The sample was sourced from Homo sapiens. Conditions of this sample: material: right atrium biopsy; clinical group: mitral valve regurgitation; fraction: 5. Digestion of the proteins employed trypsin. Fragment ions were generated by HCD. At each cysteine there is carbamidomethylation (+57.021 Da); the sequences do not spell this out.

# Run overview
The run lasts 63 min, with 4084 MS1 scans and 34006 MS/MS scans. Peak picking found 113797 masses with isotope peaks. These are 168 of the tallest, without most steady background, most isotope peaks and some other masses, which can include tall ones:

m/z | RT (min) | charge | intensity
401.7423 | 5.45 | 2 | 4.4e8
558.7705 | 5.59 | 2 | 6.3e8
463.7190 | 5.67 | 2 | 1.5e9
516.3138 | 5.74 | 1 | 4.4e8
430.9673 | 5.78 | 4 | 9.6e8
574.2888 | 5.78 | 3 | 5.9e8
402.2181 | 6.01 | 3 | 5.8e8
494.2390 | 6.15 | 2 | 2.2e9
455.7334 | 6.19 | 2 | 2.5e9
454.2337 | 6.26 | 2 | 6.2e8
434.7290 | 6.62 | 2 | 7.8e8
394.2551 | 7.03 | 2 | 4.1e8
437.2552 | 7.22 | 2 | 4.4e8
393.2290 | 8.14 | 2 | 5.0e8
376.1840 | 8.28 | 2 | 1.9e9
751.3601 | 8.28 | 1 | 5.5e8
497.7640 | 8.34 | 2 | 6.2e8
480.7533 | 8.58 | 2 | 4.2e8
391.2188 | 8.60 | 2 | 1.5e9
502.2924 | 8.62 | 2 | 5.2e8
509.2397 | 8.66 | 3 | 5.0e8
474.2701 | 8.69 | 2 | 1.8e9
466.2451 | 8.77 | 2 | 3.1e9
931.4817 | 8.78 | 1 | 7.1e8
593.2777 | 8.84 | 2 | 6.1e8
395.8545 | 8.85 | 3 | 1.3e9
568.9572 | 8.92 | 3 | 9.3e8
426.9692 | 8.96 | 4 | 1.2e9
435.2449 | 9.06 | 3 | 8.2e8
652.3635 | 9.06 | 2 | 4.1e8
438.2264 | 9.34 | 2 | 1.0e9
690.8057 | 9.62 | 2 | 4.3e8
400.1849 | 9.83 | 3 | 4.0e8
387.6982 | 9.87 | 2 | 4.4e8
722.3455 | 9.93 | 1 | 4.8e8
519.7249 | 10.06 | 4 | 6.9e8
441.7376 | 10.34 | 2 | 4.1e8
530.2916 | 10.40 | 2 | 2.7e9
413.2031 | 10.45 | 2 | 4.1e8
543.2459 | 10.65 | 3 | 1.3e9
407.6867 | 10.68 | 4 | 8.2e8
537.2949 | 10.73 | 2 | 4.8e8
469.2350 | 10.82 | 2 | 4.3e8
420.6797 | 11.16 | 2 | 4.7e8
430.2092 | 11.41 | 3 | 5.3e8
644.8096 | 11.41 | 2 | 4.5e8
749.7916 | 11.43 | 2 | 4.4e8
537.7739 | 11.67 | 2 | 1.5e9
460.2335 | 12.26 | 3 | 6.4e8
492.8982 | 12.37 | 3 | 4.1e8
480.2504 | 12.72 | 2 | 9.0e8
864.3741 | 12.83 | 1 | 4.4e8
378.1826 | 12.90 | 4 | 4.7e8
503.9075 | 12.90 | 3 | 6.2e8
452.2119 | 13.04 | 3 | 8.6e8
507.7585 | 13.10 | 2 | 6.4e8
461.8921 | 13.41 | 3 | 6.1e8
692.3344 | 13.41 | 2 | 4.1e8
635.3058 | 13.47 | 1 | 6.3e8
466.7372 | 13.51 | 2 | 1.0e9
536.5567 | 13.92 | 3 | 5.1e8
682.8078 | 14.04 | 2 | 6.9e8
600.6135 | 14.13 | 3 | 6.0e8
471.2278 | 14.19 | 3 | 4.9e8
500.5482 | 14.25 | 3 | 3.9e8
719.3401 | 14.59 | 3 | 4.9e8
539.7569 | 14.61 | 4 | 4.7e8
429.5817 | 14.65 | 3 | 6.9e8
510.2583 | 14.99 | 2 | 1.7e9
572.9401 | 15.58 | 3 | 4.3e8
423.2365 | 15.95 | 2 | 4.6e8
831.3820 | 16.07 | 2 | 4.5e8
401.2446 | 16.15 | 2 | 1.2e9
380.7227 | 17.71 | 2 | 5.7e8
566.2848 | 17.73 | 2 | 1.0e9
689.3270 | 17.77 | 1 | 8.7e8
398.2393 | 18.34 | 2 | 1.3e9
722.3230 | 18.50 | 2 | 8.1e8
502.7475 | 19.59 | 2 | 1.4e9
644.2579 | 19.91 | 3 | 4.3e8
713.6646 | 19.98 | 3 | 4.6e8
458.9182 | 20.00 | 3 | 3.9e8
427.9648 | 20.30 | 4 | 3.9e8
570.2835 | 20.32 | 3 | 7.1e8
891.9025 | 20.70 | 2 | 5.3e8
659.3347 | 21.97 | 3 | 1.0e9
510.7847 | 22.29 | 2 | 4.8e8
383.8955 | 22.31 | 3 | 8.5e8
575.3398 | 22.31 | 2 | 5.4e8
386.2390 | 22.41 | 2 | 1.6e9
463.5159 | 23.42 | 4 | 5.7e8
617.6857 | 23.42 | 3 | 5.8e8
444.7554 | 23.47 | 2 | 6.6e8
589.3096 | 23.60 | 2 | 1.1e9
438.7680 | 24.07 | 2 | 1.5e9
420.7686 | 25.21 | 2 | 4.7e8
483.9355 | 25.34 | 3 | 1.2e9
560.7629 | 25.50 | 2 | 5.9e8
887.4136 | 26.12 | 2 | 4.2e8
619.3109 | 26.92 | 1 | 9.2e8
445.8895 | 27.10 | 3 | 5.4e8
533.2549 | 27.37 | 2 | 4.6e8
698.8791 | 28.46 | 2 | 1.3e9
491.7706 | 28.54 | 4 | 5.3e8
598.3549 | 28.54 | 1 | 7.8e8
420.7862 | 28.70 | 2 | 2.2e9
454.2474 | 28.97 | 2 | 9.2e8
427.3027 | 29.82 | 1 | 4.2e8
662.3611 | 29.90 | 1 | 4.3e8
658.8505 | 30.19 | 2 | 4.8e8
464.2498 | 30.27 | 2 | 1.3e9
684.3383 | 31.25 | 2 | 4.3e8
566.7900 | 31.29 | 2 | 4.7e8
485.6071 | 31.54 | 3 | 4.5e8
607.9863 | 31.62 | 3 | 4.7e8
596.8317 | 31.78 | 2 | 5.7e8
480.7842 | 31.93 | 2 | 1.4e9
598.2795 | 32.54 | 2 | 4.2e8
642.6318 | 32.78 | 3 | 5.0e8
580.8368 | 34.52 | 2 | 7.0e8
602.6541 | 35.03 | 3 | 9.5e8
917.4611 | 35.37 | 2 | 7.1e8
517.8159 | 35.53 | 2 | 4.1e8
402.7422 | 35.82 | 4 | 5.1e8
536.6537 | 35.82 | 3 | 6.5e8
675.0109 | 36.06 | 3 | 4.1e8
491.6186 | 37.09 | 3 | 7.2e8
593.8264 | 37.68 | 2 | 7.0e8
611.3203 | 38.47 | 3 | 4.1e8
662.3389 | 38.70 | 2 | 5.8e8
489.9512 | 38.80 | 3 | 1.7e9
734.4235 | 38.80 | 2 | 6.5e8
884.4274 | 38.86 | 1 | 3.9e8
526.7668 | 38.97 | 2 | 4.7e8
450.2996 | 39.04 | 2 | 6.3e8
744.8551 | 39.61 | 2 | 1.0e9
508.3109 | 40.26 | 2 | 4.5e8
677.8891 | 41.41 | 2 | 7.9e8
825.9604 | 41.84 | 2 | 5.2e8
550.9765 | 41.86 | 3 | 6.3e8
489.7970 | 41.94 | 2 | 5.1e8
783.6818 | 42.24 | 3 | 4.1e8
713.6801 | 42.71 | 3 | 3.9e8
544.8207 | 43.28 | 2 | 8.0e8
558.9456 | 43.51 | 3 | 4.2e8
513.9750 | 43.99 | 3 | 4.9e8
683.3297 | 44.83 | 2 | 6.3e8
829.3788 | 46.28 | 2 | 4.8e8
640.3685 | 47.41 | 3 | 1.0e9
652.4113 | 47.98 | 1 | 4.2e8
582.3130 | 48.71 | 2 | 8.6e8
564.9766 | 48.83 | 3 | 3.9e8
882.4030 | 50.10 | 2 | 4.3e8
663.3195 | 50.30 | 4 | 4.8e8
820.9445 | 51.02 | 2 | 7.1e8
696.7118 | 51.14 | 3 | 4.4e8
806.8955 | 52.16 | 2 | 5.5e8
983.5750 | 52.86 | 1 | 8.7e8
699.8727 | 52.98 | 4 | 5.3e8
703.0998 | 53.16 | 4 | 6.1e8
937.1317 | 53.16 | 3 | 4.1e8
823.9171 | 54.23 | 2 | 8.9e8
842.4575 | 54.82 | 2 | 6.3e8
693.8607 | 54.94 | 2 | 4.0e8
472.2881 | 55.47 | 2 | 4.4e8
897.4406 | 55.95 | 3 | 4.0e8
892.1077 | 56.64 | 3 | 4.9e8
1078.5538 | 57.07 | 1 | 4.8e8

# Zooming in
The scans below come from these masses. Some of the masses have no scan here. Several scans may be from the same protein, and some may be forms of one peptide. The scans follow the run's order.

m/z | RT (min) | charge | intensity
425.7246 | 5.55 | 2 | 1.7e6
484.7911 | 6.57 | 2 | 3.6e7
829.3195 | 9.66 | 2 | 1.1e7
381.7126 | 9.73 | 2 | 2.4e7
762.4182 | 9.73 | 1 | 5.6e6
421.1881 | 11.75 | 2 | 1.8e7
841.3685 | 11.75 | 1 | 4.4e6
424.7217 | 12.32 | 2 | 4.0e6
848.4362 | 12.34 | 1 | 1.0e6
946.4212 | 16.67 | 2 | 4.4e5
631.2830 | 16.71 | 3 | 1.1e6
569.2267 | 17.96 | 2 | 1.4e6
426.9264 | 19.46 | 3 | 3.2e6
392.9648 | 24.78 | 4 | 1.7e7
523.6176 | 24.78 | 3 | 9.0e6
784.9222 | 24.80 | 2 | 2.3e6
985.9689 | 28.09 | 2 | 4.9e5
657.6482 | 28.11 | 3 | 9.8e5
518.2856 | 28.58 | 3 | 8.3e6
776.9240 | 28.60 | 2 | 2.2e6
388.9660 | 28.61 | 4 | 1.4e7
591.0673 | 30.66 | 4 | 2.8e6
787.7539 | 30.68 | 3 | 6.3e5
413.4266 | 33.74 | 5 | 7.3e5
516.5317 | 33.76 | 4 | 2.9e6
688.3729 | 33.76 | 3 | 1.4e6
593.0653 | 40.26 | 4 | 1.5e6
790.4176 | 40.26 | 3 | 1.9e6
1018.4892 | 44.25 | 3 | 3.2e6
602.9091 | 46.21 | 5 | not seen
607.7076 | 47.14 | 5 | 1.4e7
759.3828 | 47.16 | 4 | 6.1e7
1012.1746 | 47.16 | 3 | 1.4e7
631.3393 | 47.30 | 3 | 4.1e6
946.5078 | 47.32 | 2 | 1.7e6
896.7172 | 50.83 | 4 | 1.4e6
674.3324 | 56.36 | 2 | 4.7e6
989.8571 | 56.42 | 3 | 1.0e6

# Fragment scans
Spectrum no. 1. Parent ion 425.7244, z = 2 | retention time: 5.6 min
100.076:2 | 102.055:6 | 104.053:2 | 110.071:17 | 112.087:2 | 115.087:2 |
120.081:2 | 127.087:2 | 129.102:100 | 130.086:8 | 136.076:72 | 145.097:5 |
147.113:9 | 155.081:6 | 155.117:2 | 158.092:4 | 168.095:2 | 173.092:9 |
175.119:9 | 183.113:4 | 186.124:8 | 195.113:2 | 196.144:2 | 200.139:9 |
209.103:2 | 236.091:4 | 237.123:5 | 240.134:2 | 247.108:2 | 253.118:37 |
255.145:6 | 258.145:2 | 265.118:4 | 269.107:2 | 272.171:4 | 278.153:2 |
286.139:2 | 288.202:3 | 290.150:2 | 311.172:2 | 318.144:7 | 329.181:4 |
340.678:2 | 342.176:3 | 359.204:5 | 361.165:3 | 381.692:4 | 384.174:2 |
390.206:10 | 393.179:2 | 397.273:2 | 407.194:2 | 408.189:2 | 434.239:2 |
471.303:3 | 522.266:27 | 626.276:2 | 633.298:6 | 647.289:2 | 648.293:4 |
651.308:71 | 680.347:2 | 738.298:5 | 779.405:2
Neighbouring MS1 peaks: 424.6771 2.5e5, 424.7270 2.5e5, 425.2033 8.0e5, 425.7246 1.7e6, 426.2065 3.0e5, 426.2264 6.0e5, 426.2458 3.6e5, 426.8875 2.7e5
Peptide call: AKEYSPR (very strong, 99%)
Peaks accounted for: 102.055 imm E, 112.087 imm R-NH3, 136.076 imm Y, 158.092 y1-NH3, 175.119 y1, 183.113 b2-NH3, 200.139 b2, 240.134 internal KE-H2O, 255.145 y2-NH3, 258.145 internal KE, 272.171 y2, 311.172 b3-H2O, 329.181 b3, 342.176 y3-NH3, 359.204 y3, 381.692 y6-NH3++, 390.206 y6++, 522.266 y4, 633.298 y5-H2O, 651.308 y5, 779.405 y6

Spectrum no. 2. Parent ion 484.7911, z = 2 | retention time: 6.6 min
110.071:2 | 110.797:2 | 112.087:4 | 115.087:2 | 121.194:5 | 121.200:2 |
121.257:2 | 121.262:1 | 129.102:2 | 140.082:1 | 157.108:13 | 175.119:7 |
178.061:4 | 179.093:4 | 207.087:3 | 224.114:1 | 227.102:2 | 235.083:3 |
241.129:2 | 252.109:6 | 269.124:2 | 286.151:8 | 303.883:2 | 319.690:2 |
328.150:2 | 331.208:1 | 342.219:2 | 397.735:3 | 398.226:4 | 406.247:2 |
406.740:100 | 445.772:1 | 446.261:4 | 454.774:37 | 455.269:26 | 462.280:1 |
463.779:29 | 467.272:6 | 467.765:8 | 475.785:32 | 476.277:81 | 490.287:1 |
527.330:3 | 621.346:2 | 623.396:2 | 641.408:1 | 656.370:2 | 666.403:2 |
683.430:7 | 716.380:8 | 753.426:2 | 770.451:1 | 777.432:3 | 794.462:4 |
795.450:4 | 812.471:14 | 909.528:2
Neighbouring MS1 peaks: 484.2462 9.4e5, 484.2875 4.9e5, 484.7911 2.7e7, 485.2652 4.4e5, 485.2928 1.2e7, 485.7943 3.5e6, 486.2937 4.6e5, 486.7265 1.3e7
Peptide call: REPVRVGR (strong, 95%)
Peaks accounted for: 112.087 imm R-NH3, 157.108 y1-H2O, 175.119 y1, 227.102 internal EP, 269.124 b2-NH3, 286.151 b2, 319.690 b5++, 331.208 y3, 342.219 y6++, 397.735 b7++, 398.226 y7-NH3++, 406.740 y7++, 475.785 prec-H2O++, 476.277 prec-NH3++, 621.346 b5-NH3, 666.403 y6-NH3, 683.430 y6, 777.432 b7-NH3, 794.462 b7, 795.450 y7-NH3, 812.471 y7

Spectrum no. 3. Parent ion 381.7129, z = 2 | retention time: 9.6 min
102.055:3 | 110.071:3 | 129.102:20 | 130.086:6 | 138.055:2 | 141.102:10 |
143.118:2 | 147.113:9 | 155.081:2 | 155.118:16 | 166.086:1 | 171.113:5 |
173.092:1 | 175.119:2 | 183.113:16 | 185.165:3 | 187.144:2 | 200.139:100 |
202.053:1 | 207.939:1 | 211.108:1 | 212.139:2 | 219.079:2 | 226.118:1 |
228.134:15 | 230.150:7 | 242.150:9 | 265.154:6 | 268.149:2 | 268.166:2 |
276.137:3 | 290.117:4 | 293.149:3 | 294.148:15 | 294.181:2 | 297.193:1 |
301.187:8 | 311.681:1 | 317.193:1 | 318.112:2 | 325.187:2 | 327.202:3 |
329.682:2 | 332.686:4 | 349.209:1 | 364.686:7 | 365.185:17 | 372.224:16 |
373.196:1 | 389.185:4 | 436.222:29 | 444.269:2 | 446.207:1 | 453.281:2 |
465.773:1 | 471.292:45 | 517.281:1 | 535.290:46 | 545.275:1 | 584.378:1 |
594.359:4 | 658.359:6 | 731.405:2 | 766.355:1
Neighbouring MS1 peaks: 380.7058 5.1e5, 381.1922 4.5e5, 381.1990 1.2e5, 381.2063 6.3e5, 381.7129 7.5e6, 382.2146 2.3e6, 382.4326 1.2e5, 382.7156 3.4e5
Peptide call: NIVAAM(+15.99)K (very strong, 99%)
Peaks accounted for: 129.102 y1-H2O, 130.086 y1-NH3, 143.118 internal VA-CO, 147.113 y1, 171.113 internal VA, 200.139 a2, 211.108 b2-NH3, 219.079 internal AM(+15.99), 228.134 b2, 230.150 y2-CH4SO, 242.150 internal VAA, 268.149 y5++, 276.137 y2-H2O, 290.117 internal AAM(+15.99), 294.148 y2, 301.187 y3-CH4SO, 327.202 b3, 365.185 y3, 372.224 y4-CH4SO, 373.196 prec-NH3++, 389.185 internal VAAM(+15.99), 436.222 y4, 471.292 y5-CH4SO, 535.290 y5, 584.378 y6-CH4SO

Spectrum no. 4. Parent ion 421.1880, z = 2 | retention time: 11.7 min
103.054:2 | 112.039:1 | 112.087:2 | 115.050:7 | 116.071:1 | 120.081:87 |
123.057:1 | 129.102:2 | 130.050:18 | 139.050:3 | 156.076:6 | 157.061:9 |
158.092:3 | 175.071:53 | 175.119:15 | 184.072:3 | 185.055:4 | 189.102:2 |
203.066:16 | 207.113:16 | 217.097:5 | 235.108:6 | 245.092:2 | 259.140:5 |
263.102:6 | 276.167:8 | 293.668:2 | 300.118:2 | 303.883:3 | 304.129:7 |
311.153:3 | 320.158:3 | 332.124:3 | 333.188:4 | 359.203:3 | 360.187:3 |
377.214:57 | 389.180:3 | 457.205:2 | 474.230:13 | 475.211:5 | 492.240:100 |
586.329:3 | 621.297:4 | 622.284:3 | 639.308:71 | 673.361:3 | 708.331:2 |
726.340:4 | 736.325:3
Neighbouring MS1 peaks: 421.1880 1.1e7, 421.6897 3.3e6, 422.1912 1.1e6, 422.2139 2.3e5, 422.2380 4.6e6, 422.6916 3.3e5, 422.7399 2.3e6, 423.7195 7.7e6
Peptide call: DSFDTTR (very strong, 99%)
Peaks accounted for: 112.087 imm R-NH3, 120.081 imm F, 158.092 y1-NH3, 175.071 a2, 175.119 y1, 185.055 b2-H2O, 203.066 b2, 207.113 internal SF-CO, 217.097 internal SF-H2O, 235.108 internal SF, 259.140 y2-NH3, 263.102 internal FD, 276.167 y2, 311.153 y5-H2O++, 320.158 y5++, 332.124 b3-H2O, 359.203 y3-H2O, 360.187 y3-NH3, 377.214 y3, 474.230 y4-H2O, 475.211 y4-NH3, 492.240 y4, 621.297 y5-H2O, 622.284 y5-NH3, 639.308 y5, 708.331 y6-H2O, 726.340 y6

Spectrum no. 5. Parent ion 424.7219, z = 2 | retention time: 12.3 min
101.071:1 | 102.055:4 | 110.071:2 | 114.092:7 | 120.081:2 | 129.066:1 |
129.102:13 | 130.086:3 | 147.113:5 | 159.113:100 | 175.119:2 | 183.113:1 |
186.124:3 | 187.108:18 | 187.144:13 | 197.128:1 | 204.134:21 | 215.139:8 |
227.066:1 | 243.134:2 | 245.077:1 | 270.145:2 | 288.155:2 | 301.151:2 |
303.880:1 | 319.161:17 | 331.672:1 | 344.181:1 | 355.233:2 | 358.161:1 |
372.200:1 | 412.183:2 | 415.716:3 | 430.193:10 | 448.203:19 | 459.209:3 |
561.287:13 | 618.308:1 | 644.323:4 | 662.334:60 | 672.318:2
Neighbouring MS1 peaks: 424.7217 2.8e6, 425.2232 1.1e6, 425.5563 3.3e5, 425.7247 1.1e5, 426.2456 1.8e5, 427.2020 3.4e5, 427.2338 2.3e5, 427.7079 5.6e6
Peptide call: SVTLEDGK (very strong, 99%)
Peaks accounted for: 102.055 imm E, 129.102 y1-H2O, 130.086 y1-NH3, 147.113 y1, 159.113 a2, 186.124 y2-H2O, 187.108 b2, 187.144 internal TL-CO, 197.128 internal TL-H2O, 204.134 y2, 215.139 internal TL, 227.066 internal ED-H2O, 243.134 internal LE, 245.077 internal ED, 270.145 b3-H2O, 288.155 b3, 301.151 y3-H2O, 319.161 y3, 331.672 y6++, 344.181 internal TLE, 358.161 internal LED, 372.200 y7-H2O++, 415.716 prec-H2O++, 430.193 y4-H2O, 448.203 y4, 459.209 internal TLED, 561.287 y5, 644.323 y6-H2O, 662.334 y6

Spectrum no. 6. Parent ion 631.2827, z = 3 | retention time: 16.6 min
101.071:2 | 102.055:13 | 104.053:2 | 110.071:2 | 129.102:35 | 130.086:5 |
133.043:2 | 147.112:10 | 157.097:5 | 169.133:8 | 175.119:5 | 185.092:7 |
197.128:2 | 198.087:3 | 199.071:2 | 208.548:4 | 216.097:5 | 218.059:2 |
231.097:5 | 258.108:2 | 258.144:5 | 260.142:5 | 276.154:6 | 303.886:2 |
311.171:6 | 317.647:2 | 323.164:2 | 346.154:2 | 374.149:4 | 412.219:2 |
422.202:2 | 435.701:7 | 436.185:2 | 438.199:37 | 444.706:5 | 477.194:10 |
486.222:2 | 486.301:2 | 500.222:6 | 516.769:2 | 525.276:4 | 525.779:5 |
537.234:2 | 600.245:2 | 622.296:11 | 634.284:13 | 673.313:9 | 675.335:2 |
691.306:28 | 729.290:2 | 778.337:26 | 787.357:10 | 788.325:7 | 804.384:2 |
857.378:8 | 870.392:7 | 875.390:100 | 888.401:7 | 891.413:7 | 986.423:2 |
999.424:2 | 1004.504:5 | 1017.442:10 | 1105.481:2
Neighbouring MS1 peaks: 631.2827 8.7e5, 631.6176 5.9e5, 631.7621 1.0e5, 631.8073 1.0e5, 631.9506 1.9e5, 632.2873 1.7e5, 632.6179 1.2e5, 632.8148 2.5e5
Peptide call: MKGCPVNTEPSGPTCEK (very strong, 99%)
Peaks accounted for: 102.055 imm E, 104.053 imm M, 129.102 y1-H2O, 130.086 y1-NH3, 133.043 imm C(cam), 147.112 y1, 157.097 internal PS-CO, 169.133 internal PV-CO, 185.092 internal PS, 197.128 internal PV, 198.087 internal NT-H2O, 216.097 internal NT, 218.059 internal GC, 231.097 internal TE, 258.144 y2-H2O, 260.142 b2, 276.154 y2, 311.171 internal PVN, 317.647 y5++, 346.154 y6++, 412.219 internal PVNT, 435.701 b8-H2O++, 436.185 y3, 438.199 y8++, 444.706 b8++, 477.194 b4, 500.222 b9-H2O++, 537.234 y4, 600.245 internal PSGPTC, 634.284 y5, 673.313 b6, 691.306 y6, 778.337 y7, 787.357 b7, 857.378 y8-H2O, 870.392 b8-H2O, 875.390 y8, 888.401 b8, 986.423 y9-H2O, 1017.442 b9, 1105.481 y10

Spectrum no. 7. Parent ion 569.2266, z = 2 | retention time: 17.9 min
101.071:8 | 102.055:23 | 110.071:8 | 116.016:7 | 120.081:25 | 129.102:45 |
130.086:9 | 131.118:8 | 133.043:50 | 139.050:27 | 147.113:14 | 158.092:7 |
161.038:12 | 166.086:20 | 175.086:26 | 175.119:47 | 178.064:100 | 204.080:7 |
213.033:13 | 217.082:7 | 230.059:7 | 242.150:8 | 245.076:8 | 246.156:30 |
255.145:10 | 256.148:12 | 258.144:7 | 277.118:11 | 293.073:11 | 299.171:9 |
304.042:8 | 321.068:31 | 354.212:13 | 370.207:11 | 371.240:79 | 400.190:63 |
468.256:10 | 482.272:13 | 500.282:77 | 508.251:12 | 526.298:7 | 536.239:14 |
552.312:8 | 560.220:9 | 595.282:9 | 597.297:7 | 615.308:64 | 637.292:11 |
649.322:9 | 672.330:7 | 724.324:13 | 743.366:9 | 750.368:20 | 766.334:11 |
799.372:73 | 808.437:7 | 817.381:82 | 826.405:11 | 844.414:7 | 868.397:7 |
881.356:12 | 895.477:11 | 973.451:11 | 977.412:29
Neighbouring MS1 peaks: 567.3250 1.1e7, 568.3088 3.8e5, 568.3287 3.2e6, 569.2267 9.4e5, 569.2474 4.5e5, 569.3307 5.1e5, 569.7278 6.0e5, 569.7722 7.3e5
Peptide call: CCW(+15.99)DEPVR (strong, 90%)
Peaks accounted for: 102.055 imm E, 133.043 a1, 158.092 y1-NH3, 175.119 y1, 217.082 internal DE-CO, 245.076 internal DE, 293.073 a2, 321.068 b2, 354.212 y3-NH3, 371.240 y3, 400.190 y6-H2O++, 482.272 y4-H2O, 500.282 y4, 560.220 prec-H2O++, 597.297 y5-H2O, 615.308 y5, 799.372 y6-H2O, 817.381 y6, 977.412 y7

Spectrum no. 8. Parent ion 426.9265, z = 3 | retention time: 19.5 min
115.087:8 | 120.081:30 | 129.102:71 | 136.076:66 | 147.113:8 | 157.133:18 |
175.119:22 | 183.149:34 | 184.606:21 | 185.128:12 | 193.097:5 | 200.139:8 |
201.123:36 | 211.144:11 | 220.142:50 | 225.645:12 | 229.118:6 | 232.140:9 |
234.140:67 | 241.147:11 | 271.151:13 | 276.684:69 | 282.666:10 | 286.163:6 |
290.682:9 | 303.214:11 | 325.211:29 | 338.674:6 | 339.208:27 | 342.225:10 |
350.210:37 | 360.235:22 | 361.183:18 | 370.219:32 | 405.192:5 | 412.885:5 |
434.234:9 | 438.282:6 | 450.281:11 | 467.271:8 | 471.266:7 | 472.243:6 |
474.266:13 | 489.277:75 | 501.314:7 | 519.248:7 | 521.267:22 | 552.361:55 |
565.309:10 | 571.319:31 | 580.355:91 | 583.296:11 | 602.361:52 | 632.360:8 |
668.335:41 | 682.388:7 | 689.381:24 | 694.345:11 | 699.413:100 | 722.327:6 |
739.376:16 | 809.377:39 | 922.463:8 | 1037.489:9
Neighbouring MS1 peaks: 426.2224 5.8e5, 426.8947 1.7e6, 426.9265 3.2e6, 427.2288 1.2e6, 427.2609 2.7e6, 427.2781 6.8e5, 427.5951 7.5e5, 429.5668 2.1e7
Peptide call: GGRVPLPIEGRK (very strong, 99%)
Peaks accounted for: 129.102 y1-H2O, 147.113 y1, 234.140 b5++, 271.151 b3, 290.682 b6++, 303.214 y2, 339.208 b7++, 342.225 y3-H2O, 350.210 y6++, 360.235 y3, 370.219 b4, 467.271 b5, 471.266 y4-H2O, 489.277 y4, 552.361 a6, 580.355 b6, 602.361 y5, 682.388 y6-NH3, 699.413 y6
Likely interfering peptide: LKDIDEDFKR (3+, m/z 426.90): 175.119 y1, 450.281 y3, 565.309 y4, 809.377 y6, 922.463 y7, 1037.489 y8

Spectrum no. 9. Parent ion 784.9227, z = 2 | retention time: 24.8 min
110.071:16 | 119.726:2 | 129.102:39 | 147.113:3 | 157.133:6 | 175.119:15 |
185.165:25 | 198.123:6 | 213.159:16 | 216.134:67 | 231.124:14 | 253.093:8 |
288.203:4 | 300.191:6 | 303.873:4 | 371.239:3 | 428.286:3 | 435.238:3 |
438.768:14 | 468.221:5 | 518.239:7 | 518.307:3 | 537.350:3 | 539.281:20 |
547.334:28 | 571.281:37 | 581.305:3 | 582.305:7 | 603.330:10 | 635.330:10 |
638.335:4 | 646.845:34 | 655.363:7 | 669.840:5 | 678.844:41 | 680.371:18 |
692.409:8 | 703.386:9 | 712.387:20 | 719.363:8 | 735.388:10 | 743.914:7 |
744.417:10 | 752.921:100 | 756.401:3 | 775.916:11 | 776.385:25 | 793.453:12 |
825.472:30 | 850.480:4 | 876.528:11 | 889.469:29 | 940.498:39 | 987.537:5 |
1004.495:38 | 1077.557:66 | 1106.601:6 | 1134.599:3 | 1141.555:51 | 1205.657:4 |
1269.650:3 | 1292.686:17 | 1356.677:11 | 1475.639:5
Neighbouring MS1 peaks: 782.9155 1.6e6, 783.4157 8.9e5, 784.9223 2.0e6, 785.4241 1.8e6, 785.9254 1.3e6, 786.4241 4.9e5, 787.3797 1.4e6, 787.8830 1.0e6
Peptide call: VISKHDLGHFM(+15.99)LR (very strong, 99%)
Peaks accounted for: 110.071 imm H, 175.119 y1, 185.165 a2, 198.123 internal SK-H2O, 213.159 b2, 216.134 internal SK, 253.093 internal HD, 288.203 y2, 300.191 b3, 371.239 y3-CH4SO, 428.286 b4, 435.238 y3, 468.221 internal SKHD, 518.307 y4-CH4SO, 539.281 y9-CH4SO++, 547.334 b5-H2O, 571.281 y9++, 582.305 y4, 603.330 y10-CH4SO++, 635.330 y10++, 646.845 y11-CH4SO++, 655.363 y5-CH4SO, 669.840 y11-H2O++, 678.844 y11++, 680.371 b6, 703.386 y12-CH4SO++, 712.387 y6-CH4SO, 719.363 y5, 735.388 y12++, 752.921 prec-CH4SO++, 775.916 prec-H2O++, 776.385 y6, 793.453 b7, 825.472 y7-CH4SO, 850.480 b8, 889.469 y7, 940.498 y8-CH4SO, 987.537 b9, 1004.495 y8, 1077.557 y9-CH4SO, 1106.601 a10, 1134.599 b10, 1141.555 y9, 1205.657 y10-CH4SO, 1269.650 y10, 1292.686 y11-CH4SO, 1356.677 y11

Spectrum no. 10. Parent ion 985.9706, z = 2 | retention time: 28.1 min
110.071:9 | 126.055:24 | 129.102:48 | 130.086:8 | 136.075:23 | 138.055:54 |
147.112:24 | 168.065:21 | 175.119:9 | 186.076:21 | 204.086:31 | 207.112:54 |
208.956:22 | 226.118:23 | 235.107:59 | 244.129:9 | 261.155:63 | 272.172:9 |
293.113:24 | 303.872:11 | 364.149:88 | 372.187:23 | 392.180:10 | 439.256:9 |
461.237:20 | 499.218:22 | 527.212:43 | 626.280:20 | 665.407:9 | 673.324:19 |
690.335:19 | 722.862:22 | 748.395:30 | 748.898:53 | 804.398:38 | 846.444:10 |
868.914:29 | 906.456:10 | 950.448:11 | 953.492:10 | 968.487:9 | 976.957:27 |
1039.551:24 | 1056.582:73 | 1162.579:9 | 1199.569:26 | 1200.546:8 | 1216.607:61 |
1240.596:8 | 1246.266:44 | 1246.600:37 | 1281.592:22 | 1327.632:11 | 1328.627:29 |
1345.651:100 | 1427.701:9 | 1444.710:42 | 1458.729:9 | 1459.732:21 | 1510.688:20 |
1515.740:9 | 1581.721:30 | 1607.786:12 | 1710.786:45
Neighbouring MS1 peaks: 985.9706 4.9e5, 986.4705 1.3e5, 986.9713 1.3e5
Peptide call: AYEYVECPIRGTAAENK (very strong, 99%)
Peaks accounted for: 129.102 y1-H2O, 130.086 y1-NH3, 136.075 imm Y, 147.112 y1, 207.112 a2, 235.107 b2, 244.129 y2-NH3, 261.155 y2, 293.113 internal YE, 364.149 b3, 372.187 y3-H2O, 392.180 internal EYV, 461.237 y4, 499.218 a4, 527.212 b4, 626.280 b5, 673.324 y12++, 690.335 y7, 722.862 y13++, 804.398 y14++, 846.444 y8, 868.914 y15++, 950.448 y16++, 976.957 prec-H2O++, 1039.551 y10-NH3, 1056.582 y10, 1199.569 y11-NH3, 1216.607 y11, 1281.592 b10, 1327.632 y12-H2O, 1328.627 y12-NH3, 1345.651 y12, 1427.701 y13-NH3, 1444.710 y13, 1510.688 b13, 1581.721 b14, 1607.786 y14, 1710.786 b15

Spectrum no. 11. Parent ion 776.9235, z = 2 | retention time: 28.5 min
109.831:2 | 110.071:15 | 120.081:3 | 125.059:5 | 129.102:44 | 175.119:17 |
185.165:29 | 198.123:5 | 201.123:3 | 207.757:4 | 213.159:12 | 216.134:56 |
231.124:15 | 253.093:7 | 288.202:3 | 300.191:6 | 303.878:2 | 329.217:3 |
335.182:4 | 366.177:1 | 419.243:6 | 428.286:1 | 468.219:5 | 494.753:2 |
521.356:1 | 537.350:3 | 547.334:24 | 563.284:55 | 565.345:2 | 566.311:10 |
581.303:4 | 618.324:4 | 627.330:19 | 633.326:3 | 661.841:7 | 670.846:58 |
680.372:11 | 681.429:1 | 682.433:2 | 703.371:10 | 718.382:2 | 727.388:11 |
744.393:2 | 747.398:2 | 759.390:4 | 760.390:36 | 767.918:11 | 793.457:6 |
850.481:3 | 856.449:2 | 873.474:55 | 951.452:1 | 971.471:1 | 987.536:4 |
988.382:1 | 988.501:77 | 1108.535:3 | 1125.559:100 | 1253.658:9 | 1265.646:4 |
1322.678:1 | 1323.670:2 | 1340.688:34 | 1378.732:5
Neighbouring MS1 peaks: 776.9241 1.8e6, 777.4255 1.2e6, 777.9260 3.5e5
Relative to scan 9, this peptide measures about 16.00 Da lighter. Recurring here: that scan's b3, b4, b6, b7, b8, b9, y1 and y2. Shifted by that mass: that scan's y3 to 419.243, y4 to 566.311, y5 to 703.371, y6 to 760.390, y7 to 873.474.
Peptide call: VISKHDLGHFMLR (very strong, 99%)
Peaks accounted for: 110.071 imm H, 120.081 imm F, 175.119 y1, 185.165 a2, 198.123 internal SK-H2O, 201.123 internal IS, 213.159 b2, 216.134 internal SK, 253.093 internal HD, 288.202 y2, 300.191 b3, 329.217 internal ISK, 366.177 internal HDL, 419.243 y3, 428.286 b4, 468.219 internal SKHD, 494.753 y8++, 537.350 a5, 547.334 b5-H2O, 563.284 y9++, 565.345 b5, 566.311 y4, 618.324 y10-H2O++, 627.330 y10++, 633.326 b11++, 661.841 y11-H2O++, 670.846 y11++, 680.372 b6, 703.371 y5, 718.382 y12-H2O++, 727.388 y12++, 760.390 y6, 767.918 prec-H2O++, 793.457 b7, 850.481 b8, 856.449 y7-NH3, 873.474 y7, 971.471 y8-NH3, 987.536 b9, 988.501 y8, 1108.535 y9-NH3, 1125.559 y9, 1253.658 y10, 1265.646 b11, 1322.678 y11-H2O, 1323.670 y11-NH3, 1340.688 y11, 1378.732 b12

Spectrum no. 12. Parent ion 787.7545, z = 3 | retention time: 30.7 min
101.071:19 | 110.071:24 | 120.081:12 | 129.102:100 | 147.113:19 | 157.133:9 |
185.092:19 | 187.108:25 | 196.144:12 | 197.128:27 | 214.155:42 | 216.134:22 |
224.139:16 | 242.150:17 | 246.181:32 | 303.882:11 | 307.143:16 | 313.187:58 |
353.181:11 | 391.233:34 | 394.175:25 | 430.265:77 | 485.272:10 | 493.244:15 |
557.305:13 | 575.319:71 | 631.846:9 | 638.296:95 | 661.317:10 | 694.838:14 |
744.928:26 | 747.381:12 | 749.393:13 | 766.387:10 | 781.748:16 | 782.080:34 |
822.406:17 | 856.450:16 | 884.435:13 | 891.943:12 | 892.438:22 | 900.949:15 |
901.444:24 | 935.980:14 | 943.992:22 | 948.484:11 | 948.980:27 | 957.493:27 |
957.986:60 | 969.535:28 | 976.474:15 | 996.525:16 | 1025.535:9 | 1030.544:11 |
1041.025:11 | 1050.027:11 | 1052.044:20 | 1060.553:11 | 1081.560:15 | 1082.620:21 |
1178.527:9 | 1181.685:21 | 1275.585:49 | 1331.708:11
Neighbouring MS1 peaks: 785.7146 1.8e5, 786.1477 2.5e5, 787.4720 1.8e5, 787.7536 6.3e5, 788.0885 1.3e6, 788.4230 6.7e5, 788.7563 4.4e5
Peptide call: QLQTFFHKHLGGHEGTIPSKV (strong, 90%)
Peaks accounted for: 101.071 a1, 110.071 imm H, 120.081 imm F, 214.155 a2, 224.139 b2-H2O, 242.150 b2, 246.181 y2, 313.187 internal PSK, 353.181 b3-NH3, 430.265 y4, 631.846 b10-H2O++, 747.381 b6-H2O, 781.748 prec-H2O+++, 782.080 prec-NH3+++, 822.406 b14-NH3++, 884.435 b7-H2O, 900.949 b16-H2O++, 901.444 b16-NH3++, 957.493 b17-H2O++, 957.986 b17-NH3++, 996.525 y18++, 1030.544 b8, 1050.027 b19-NH3++, 1052.044 y19-NH3++, 1060.553 y19++, 1081.560 y11, 1331.708 y13

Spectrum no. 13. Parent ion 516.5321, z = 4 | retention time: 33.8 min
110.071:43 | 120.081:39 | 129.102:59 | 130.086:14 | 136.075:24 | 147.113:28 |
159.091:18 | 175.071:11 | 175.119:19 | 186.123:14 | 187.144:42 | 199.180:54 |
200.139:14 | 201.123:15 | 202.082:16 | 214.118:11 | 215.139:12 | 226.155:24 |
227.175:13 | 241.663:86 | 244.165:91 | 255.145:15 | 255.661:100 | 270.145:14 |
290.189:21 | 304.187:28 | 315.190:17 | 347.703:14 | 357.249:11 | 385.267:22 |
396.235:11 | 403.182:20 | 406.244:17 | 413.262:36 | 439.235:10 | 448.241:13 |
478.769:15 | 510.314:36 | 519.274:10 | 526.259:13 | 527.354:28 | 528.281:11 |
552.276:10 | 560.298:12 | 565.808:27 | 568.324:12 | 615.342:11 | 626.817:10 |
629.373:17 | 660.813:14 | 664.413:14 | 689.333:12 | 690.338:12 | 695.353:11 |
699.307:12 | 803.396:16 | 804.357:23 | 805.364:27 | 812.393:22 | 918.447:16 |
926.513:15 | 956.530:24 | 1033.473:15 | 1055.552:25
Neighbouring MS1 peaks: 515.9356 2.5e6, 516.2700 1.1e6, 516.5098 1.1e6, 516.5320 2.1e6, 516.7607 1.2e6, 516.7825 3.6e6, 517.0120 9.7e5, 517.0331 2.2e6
Peptide call: KRGAPPSSNIEDFHGLLPK (very strong, 99%)
Peaks accounted for: 110.071 imm H, 120.081 imm F, 129.102 y1-H2O, 130.086 y1-NH3, 147.113 y1, 175.071 internal SS, 199.180 internal LL-CO, 202.082 internal SN, 226.155 y2-H2O, 227.175 internal LL, 244.165 y2, 255.661 b5++, 304.187 b6++, 347.703 b7++, 357.249 y3, 385.267 a4, 396.235 b4-NH3, 406.244 y7++, 413.262 b4, 439.235 b9-H2O++, 448.241 b9++, 510.314 b5, 519.274 y9-H2O++, 527.354 y5, 528.281 y9++, 560.298 b11-H2O++, 626.817 b12++, 664.413 y6, 926.513 y8, 1055.552 y9

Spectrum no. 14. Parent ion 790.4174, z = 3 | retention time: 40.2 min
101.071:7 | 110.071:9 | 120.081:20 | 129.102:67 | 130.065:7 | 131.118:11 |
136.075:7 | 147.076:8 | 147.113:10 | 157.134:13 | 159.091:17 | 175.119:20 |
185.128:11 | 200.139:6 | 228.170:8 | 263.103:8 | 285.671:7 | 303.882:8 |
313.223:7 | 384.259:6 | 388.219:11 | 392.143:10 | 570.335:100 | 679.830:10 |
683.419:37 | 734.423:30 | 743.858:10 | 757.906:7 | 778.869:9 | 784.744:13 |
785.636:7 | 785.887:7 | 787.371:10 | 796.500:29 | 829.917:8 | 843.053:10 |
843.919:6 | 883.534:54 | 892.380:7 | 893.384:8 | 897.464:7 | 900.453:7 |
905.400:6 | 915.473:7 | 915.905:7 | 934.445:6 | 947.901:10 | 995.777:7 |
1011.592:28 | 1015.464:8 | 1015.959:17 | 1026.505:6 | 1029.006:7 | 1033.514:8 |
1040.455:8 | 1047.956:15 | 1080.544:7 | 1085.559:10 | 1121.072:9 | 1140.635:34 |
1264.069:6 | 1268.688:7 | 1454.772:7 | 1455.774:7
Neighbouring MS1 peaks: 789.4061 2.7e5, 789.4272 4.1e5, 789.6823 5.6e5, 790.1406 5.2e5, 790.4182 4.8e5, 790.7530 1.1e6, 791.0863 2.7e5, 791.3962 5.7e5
Peptide call: KALANCKEWQEQSIIPNLAR (very strong, 99%)
Peaks accounted for: 101.071 imm Q, 157.134 internal AL-CO, 159.091 imm W, 175.119 y1, 185.128 internal AL, 200.139 b2, 285.671 y5++, 313.223 b3, 384.259 b4, 570.335 y5, 679.830 b11++, 683.419 y6, 743.858 b12++, 778.869 b13-NH3++, 784.744 prec-NH3+++, 787.371 b13++, 796.500 y7, 843.919 b14++, 883.534 y8, 897.464 b8-H2O, 900.453 b15++, 915.473 b8, 1011.592 y9, 1029.006 y17++, 1085.559 y18++, 1121.072 y19++, 1140.635 y10, 1268.688 y11, 1454.772 y12, 1455.774 y12 isotope

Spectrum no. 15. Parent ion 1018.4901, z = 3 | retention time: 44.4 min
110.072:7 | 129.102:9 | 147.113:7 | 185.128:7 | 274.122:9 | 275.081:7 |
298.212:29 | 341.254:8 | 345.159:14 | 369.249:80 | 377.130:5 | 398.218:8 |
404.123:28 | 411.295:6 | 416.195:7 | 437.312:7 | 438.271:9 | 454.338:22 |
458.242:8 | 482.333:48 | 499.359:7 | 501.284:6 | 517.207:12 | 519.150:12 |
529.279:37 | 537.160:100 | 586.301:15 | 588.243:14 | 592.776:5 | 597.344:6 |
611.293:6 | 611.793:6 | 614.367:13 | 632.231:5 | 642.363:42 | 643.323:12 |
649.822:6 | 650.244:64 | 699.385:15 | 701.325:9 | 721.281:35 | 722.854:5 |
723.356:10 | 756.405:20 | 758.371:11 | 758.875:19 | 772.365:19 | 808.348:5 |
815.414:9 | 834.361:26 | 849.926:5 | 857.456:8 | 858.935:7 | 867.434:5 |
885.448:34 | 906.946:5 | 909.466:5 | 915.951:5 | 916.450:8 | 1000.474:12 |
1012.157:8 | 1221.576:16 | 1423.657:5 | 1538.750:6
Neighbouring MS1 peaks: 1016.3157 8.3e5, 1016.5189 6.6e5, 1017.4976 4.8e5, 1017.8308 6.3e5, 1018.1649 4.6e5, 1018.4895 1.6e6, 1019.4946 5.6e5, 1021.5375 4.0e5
Peptide call: DMASFHERPIIFALSN(+0.98)PTSKAECTAEK at M+2 (moderate, 75%)
Peaks accounted for: 110.072 imm H, 129.102 y1-H2O, 147.113 y1, 592.776 b10++, 611.293 y11++, 611.793 y11++ isotope, 722.854 b12++, 723.356 b12++ isotope, 758.371 b13++, 758.875 b13++ isotope, 808.348 y7, 849.926 b15-NH3++, 906.946 b16-H2O++, 915.951 b16++, 916.450 b16++ isotope, 1012.157 prec-NH3+++, 1221.576 y11, 1423.657 y13

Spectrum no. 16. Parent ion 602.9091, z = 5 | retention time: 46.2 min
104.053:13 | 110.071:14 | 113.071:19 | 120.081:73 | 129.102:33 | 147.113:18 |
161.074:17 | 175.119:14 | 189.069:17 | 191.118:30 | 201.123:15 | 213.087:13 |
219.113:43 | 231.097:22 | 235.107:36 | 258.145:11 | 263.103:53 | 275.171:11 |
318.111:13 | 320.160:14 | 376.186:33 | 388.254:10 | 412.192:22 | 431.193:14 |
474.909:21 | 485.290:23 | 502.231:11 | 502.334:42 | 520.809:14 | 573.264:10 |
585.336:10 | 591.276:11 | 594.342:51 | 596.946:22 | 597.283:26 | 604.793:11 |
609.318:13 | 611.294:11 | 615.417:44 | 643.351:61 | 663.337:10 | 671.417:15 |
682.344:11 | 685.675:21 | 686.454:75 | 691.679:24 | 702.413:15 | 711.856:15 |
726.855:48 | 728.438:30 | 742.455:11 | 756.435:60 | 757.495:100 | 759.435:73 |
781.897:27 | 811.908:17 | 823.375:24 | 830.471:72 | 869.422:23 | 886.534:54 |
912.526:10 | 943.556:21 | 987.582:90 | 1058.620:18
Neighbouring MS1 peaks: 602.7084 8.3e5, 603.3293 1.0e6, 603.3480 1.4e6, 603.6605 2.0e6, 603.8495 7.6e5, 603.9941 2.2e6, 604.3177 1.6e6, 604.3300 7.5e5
Peptide call: VRSGVSGIVGMEVDGLPFHNTHAEMIQK at M+2 (strong, 90%)
Peaks accounted for: 104.053 imm M, 110.071 imm H, 120.081 b2-NH3++, 129.102 y1-H2O, 147.113 y1, 258.145 y2-NH3, 275.171 y2, 318.111 internal GME, 388.254 y3, 502.231 internal EMIQ, 604.793 y10++, 643.351 b7, 726.855 y12++, 728.438 a8, 756.435 b8, 811.908 y14++, 869.422 y15++, 912.526 b10

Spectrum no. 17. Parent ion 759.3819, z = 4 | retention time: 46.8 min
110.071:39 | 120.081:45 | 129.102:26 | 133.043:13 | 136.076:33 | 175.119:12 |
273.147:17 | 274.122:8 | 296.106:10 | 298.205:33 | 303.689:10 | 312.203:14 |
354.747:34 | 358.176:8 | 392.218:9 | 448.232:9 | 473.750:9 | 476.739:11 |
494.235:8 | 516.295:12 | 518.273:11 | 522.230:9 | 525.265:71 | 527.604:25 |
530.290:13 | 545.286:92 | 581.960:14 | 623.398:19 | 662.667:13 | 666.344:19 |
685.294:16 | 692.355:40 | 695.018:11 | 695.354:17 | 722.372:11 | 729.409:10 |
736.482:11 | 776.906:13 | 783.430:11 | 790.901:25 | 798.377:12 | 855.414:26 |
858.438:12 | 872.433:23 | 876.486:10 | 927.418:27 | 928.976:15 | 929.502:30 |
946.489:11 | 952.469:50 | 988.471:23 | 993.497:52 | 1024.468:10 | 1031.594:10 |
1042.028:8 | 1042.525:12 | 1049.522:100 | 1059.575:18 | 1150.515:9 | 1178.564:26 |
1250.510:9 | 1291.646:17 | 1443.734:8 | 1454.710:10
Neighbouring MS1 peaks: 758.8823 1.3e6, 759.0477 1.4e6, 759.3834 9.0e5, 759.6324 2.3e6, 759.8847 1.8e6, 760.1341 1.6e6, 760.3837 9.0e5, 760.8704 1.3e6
Peptide call: RKPQIICYPETGHYIEPPYFPLCR (very strong, 99%)
Peaks accounted for: 110.071 imm H, 120.081 imm F, 133.043 imm C(cam), 136.076 imm Y, 175.119 y1, 273.147 y4++, 274.122 internal IC, 303.689 b5-NH3++, 312.203 b5++, 358.176 internal PPY, 448.232 y3, 476.739 y7++, 522.230 internal PETGH, 525.265 y8++, 527.604 b13+++, 530.290 b8++, 545.286 y4, 581.960 b14+++, 623.398 b5, 662.667 b16+++, 685.294 internal PETGHY, 692.355 y5, 695.018 b17+++, 695.354 b17+++ isotope, 722.372 b12++, 736.482 b6, 790.901 b13++, 855.414 y6, 872.433 b14++, 928.976 b15++, 952.469 y7, 988.471 y16++, 993.497 b16++, 1042.028 b17++, 1042.525 b17++ isotope, 1049.522 y8, 1059.575 b8, 1178.564 y9, 1291.646 y10, 1443.734 b12, 1454.710 y11

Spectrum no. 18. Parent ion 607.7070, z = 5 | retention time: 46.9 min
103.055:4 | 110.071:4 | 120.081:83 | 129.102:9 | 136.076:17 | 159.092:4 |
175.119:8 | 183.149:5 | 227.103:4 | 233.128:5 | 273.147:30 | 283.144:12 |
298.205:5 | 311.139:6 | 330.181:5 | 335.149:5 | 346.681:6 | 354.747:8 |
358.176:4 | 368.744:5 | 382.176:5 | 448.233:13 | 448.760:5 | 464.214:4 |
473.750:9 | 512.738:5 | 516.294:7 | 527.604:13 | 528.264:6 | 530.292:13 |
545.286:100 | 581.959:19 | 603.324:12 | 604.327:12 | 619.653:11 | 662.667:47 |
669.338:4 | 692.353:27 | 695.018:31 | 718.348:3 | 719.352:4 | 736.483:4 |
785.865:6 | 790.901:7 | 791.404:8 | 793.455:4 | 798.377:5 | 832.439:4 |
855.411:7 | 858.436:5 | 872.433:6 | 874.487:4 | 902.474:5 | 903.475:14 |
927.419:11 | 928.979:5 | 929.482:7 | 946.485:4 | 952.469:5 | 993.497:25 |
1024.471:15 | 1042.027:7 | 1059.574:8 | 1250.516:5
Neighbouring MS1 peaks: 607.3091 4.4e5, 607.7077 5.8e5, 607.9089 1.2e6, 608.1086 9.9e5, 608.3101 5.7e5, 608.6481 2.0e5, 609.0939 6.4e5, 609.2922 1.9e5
Same neutral mass as scan 17, in a different charge state and at about the same time. Shared peaks include that scan's b17+++, y1, y3, y4, y4++, y5, y6 and y7.
Peptide call: RKPQIICYPETGHYIEPPYFPLCR (very strong, 99%)
Peaks accounted for: 110.071 imm H, 120.081 imm F, 136.076 imm Y, 175.119 y1, 227.103 internal PE, 273.147 y4++, 283.144 internal YF-CO, 311.139 internal YF, 335.149 y2, 346.681 y5++, 358.176 internal PPY, 368.744 b6++, 448.233 y3, 448.760 b7++, 527.604 b13+++, 528.264 y4-NH3, 530.292 b8++, 545.286 y4, 581.959 b14+++, 619.653 b15+++, 662.667 b16+++, 692.353 y5, 695.018 b17+++, 719.352 y11-NH3++, 736.483 b6, 790.901 b13++, 791.404 b13++ isotope, 855.411 y6, 872.433 b14++, 928.979 b15++, 929.482 b15++ isotope, 952.469 y7, 993.497 b16++, 1042.027 b17++, 1059.574 b8

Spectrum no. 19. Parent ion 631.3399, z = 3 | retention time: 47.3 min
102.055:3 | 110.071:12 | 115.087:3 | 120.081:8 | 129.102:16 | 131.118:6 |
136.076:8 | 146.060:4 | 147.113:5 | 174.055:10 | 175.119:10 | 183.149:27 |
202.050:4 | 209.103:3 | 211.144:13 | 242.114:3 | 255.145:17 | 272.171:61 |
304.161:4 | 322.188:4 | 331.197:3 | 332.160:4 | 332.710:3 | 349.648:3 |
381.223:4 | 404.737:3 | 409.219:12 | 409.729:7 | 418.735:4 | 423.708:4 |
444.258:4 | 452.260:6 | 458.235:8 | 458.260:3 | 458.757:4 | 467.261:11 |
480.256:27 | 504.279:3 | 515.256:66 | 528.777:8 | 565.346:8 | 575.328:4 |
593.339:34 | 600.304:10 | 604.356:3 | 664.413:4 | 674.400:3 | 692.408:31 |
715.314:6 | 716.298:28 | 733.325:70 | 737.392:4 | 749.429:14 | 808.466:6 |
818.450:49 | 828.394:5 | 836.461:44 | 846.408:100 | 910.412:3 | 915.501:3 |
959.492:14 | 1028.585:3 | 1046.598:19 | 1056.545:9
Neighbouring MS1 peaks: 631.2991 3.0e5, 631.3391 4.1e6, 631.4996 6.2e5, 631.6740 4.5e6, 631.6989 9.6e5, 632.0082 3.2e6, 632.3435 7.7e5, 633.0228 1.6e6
Peptide call: ASLHALVGSPIIW(+31.99)GGEPR (strong, 90%)
Peaks accounted for: 102.055 imm E, 110.071 imm H, 175.119 y1, 183.149 internal PI-CO, 209.103 internal HA, 211.144 internal PI, 242.114 internal GSP, 255.145 y2-NH3, 272.171 y2, 322.188 internal LHA, 332.160 internal IW(+31.99), 381.223 a4, 409.219 b4, 409.729 b9-H2O++, 418.735 b9++, 423.708 y7++, 452.260 a5, 458.235 y4, 458.260 b10-H2O++, 467.261 b10++, 480.256 b5, 515.256 y5, 528.777 y9++, 565.346 a6, 575.328 b6-H2O, 593.339 b6, 664.413 a7, 674.400 b7-H2O, 692.408 b7, 715.314 y6-H2O, 716.298 y6-NH3, 733.325 y6, 737.392 b15-H2O++, 749.429 b8, 808.466 a9, 818.450 b9-H2O, 828.394 y7-H2O, 836.461 b9, 846.408 y7, 915.501 b10-H2O, 959.492 y8, 1028.585 b11-H2O, 1046.598 b11, 1056.545 y9

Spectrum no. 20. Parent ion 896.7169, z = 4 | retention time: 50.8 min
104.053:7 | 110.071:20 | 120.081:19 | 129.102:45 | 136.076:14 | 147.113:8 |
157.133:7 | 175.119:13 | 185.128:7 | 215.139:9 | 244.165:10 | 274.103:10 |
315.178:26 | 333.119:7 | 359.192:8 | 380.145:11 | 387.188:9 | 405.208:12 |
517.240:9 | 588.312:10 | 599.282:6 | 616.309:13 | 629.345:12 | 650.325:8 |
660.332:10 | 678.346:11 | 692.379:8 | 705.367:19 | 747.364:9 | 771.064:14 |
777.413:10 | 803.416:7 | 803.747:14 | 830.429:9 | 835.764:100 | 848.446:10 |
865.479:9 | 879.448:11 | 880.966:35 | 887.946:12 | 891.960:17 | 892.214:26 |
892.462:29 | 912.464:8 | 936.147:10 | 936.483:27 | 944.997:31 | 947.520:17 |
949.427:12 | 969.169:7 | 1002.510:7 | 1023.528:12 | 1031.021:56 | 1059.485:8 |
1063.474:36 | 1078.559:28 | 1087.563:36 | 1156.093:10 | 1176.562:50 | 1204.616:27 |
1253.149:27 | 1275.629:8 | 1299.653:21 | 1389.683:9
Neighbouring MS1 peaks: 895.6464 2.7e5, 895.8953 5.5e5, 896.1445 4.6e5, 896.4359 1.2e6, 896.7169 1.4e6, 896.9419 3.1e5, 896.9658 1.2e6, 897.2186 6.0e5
Peptide call: ESGLKYVAVMPPHIGDQPLTGAYTVTLDGRGPSR at M+1 (very strong, 99%)
Peaks accounted for: 104.053 imm M, 110.071 imm H, 136.076 imm Y, 175.119 y1, 215.139 internal LT, 274.103 b3, 315.178 y6++, 359.192 a4, 387.188 b4, 588.312 b11++, 629.345 y6, 660.332 b6-H2O, 678.346 b6, 705.367 b13++, 771.064 y22+++, 777.413 b7, 803.416 y23+++, 803.747 y23+++ isotope, 835.764 y24+++, 848.446 b8, 879.448 y25+++, 880.966 y17++, 891.960 prec-H2O++++, 892.214 prec-NH3++++, 892.462 prec-NH3++++ isotope, 912.464 y26+++, 936.147 y27+++, 936.483 y18-NH3++, 944.997 y18++, 947.520 b9, 969.169 y28+++, 1002.510 y19++, 1023.528 y29+++, 1031.021 y20++, 1078.559 b10, 1087.563 y21++, 1156.093 y22++, 1204.616 y23++, 1253.149 y24++

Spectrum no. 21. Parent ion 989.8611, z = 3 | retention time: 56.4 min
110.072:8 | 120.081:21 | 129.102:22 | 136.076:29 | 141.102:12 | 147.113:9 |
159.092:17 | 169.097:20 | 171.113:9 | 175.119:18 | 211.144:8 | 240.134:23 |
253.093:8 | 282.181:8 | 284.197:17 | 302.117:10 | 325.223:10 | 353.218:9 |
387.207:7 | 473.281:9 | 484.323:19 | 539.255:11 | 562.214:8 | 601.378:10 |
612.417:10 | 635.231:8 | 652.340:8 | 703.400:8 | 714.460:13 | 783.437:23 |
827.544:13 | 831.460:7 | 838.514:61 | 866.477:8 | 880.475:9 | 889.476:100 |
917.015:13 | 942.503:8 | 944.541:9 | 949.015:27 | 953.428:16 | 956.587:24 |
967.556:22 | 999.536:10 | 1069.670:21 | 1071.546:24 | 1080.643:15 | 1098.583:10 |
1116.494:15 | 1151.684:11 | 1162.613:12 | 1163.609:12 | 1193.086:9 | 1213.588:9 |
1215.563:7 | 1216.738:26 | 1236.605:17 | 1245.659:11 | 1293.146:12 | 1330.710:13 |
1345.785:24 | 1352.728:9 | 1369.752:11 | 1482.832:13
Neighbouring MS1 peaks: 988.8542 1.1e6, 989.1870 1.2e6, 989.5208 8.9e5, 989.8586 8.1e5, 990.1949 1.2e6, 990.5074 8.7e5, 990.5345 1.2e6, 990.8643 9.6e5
Peptide call: APALGGSFAGLEPM(+15.99)GLLW(+31.99)ALEPEKPLVR (strong, 85%)
Peaks accounted for: 120.081 imm F, 141.102 a2, 159.092 imm W, 169.097 b2, 175.119 y1, 240.134 b3, 282.181 internal PAL, 284.197 internal GLL, 302.117 internal PM(+15.99)G, 325.223 a4, 353.218 b4, 484.323 y4, 612.417 y5, 838.514 y7, 917.015 y16-CH4SO++, 942.503 b11, 949.015 y16++, 967.556 y8, 1071.546 b12, 1080.643 y9, 1098.583 y19++, 1151.684 y10, 1352.728 y11-NH3, 1369.752 y11, 1482.832 y12

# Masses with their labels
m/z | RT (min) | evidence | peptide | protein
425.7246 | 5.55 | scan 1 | AKEYSPR | HCCS
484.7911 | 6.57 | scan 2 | REPVRVGR | ACOT2
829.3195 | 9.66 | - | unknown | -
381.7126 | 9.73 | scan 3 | NIVAAM(+15.99)K | BLVRB
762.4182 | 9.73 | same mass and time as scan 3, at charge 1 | NIVAAM(+15.99)K | BLVRB
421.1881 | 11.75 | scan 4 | DSFDTTR | SGCA
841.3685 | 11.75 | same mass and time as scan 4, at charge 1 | DSFDTTR | SGCA
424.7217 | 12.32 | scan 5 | SVTLEDGK | ME3
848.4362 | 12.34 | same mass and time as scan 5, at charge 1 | SVTLEDGK | ME3
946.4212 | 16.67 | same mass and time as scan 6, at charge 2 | MKGCPVNTEPSGPTCEK | HCCS
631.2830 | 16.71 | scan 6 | MKGCPVNTEPSGPTCEK | HCCS
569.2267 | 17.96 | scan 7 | CCW(+15.99)DEPVR | ACOT2 (or a close relative)
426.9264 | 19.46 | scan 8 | GGRVPLPIEGRK | SGCA
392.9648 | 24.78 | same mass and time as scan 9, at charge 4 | VISKHDLGHFM(+15.99)LR | BLVRB
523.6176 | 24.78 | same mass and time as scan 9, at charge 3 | VISKHDLGHFM(+15.99)LR | BLVRB
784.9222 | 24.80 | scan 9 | VISKHDLGHFM(+15.99)LR | BLVRB
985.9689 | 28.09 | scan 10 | AYEYVECPIRGTAAENK | HCCS
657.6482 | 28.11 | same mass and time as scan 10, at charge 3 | AYEYVECPIRGTAAENK | HCCS
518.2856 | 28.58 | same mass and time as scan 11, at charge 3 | VISKHDLGHFMLR | BLVRB
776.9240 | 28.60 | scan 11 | VISKHDLGHFMLR | BLVRB
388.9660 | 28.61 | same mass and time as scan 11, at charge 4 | VISKHDLGHFMLR | BLVRB
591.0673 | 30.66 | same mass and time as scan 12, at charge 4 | QLQTFFHKHLGGHEGTIPSKV | ACOT2 (or a close relative)
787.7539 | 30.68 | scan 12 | QLQTFFHKHLGGHEGTIPSKV | ACOT2 (or a close relative)
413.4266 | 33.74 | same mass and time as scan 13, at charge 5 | KRGAPPSSNIEDFHGLLPK | MATR3
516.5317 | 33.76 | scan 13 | KRGAPPSSNIEDFHGLLPK | MATR3
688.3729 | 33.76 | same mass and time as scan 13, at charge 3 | KRGAPPSSNIEDFHGLLPK | MATR3
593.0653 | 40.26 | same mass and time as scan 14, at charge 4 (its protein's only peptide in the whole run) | KALANCKEWQEQSIIPNLAR | NIPSNAP3B (rests on one peptide)
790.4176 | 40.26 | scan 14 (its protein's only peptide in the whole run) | KALANCKEWQEQSIIPNLAR | NIPSNAP3B (rests on one peptide)
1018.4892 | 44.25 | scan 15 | DMASFHERPIIFALSN(+0.98)PTSKAECTAEK at M+2 (uncertain) | ME3, if the peptide is right
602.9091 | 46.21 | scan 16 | VRSGVSGIVGMEVDGLPFHNTHAEMIQK at M+2 | DGLUCY
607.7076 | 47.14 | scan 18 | RKPQIICYPETGHYIEPPYFPLCR | ACOT2 (or a close relative)
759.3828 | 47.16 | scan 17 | RKPQIICYPETGHYIEPPYFPLCR | ACOT2 (or a close relative)
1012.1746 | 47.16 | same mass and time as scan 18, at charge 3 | RKPQIICYPETGHYIEPPYFPLCR | ACOT2 (or a close relative)
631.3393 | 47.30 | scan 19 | ASLHALVGSPIIW(+31.99)GGEPR | ACOT2 (or a close relative)
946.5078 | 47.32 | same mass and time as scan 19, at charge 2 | ASLHALVGSPIIW(+31.99)GGEPR | ACOT2 (or a close relative)
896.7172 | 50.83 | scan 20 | ESGLKYVAVMPPHIGDQPLTGAYTVTLDGRGPSR at M+1 | BLVRB
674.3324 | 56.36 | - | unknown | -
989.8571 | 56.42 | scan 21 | APALGGSFAGLEPM(+15.99)GLLW(+31.99)ALEPEKPLVR | ACOT2 (or a close relative)

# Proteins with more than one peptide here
- Scans 1, 6 and 10: 3 peptides of Holocytochrome c-type synthase (HCCS, P53701). These scans cover residues 32-48, 60-76 and 189-195 of its 268 residues.
- Scans 2, 7, 12, 17, 18, 19 and 21: 6 peptides of Acyl-coenzyme A thioesterase 2, mitochondrial (ACOT2, P49753). These scans cover residues 75-82, 127-154, 198-205, 410-451 and 463-483 of its 483 residues. 5 of the peptides could also come from a close relative.
- Scans 3, 9, 11 and 20: 3 peptides of Flavin reductase (NADPH) (BLVRB, P30043). These scans cover residues 93-99 and 141-187 of its 206 residues.
- Scans 4 and 8: 2 peptides of Alpha-sarcoglycan (SGCA, Q16586). These scans cover residues 111-117 and 182-193 of its 387 residues.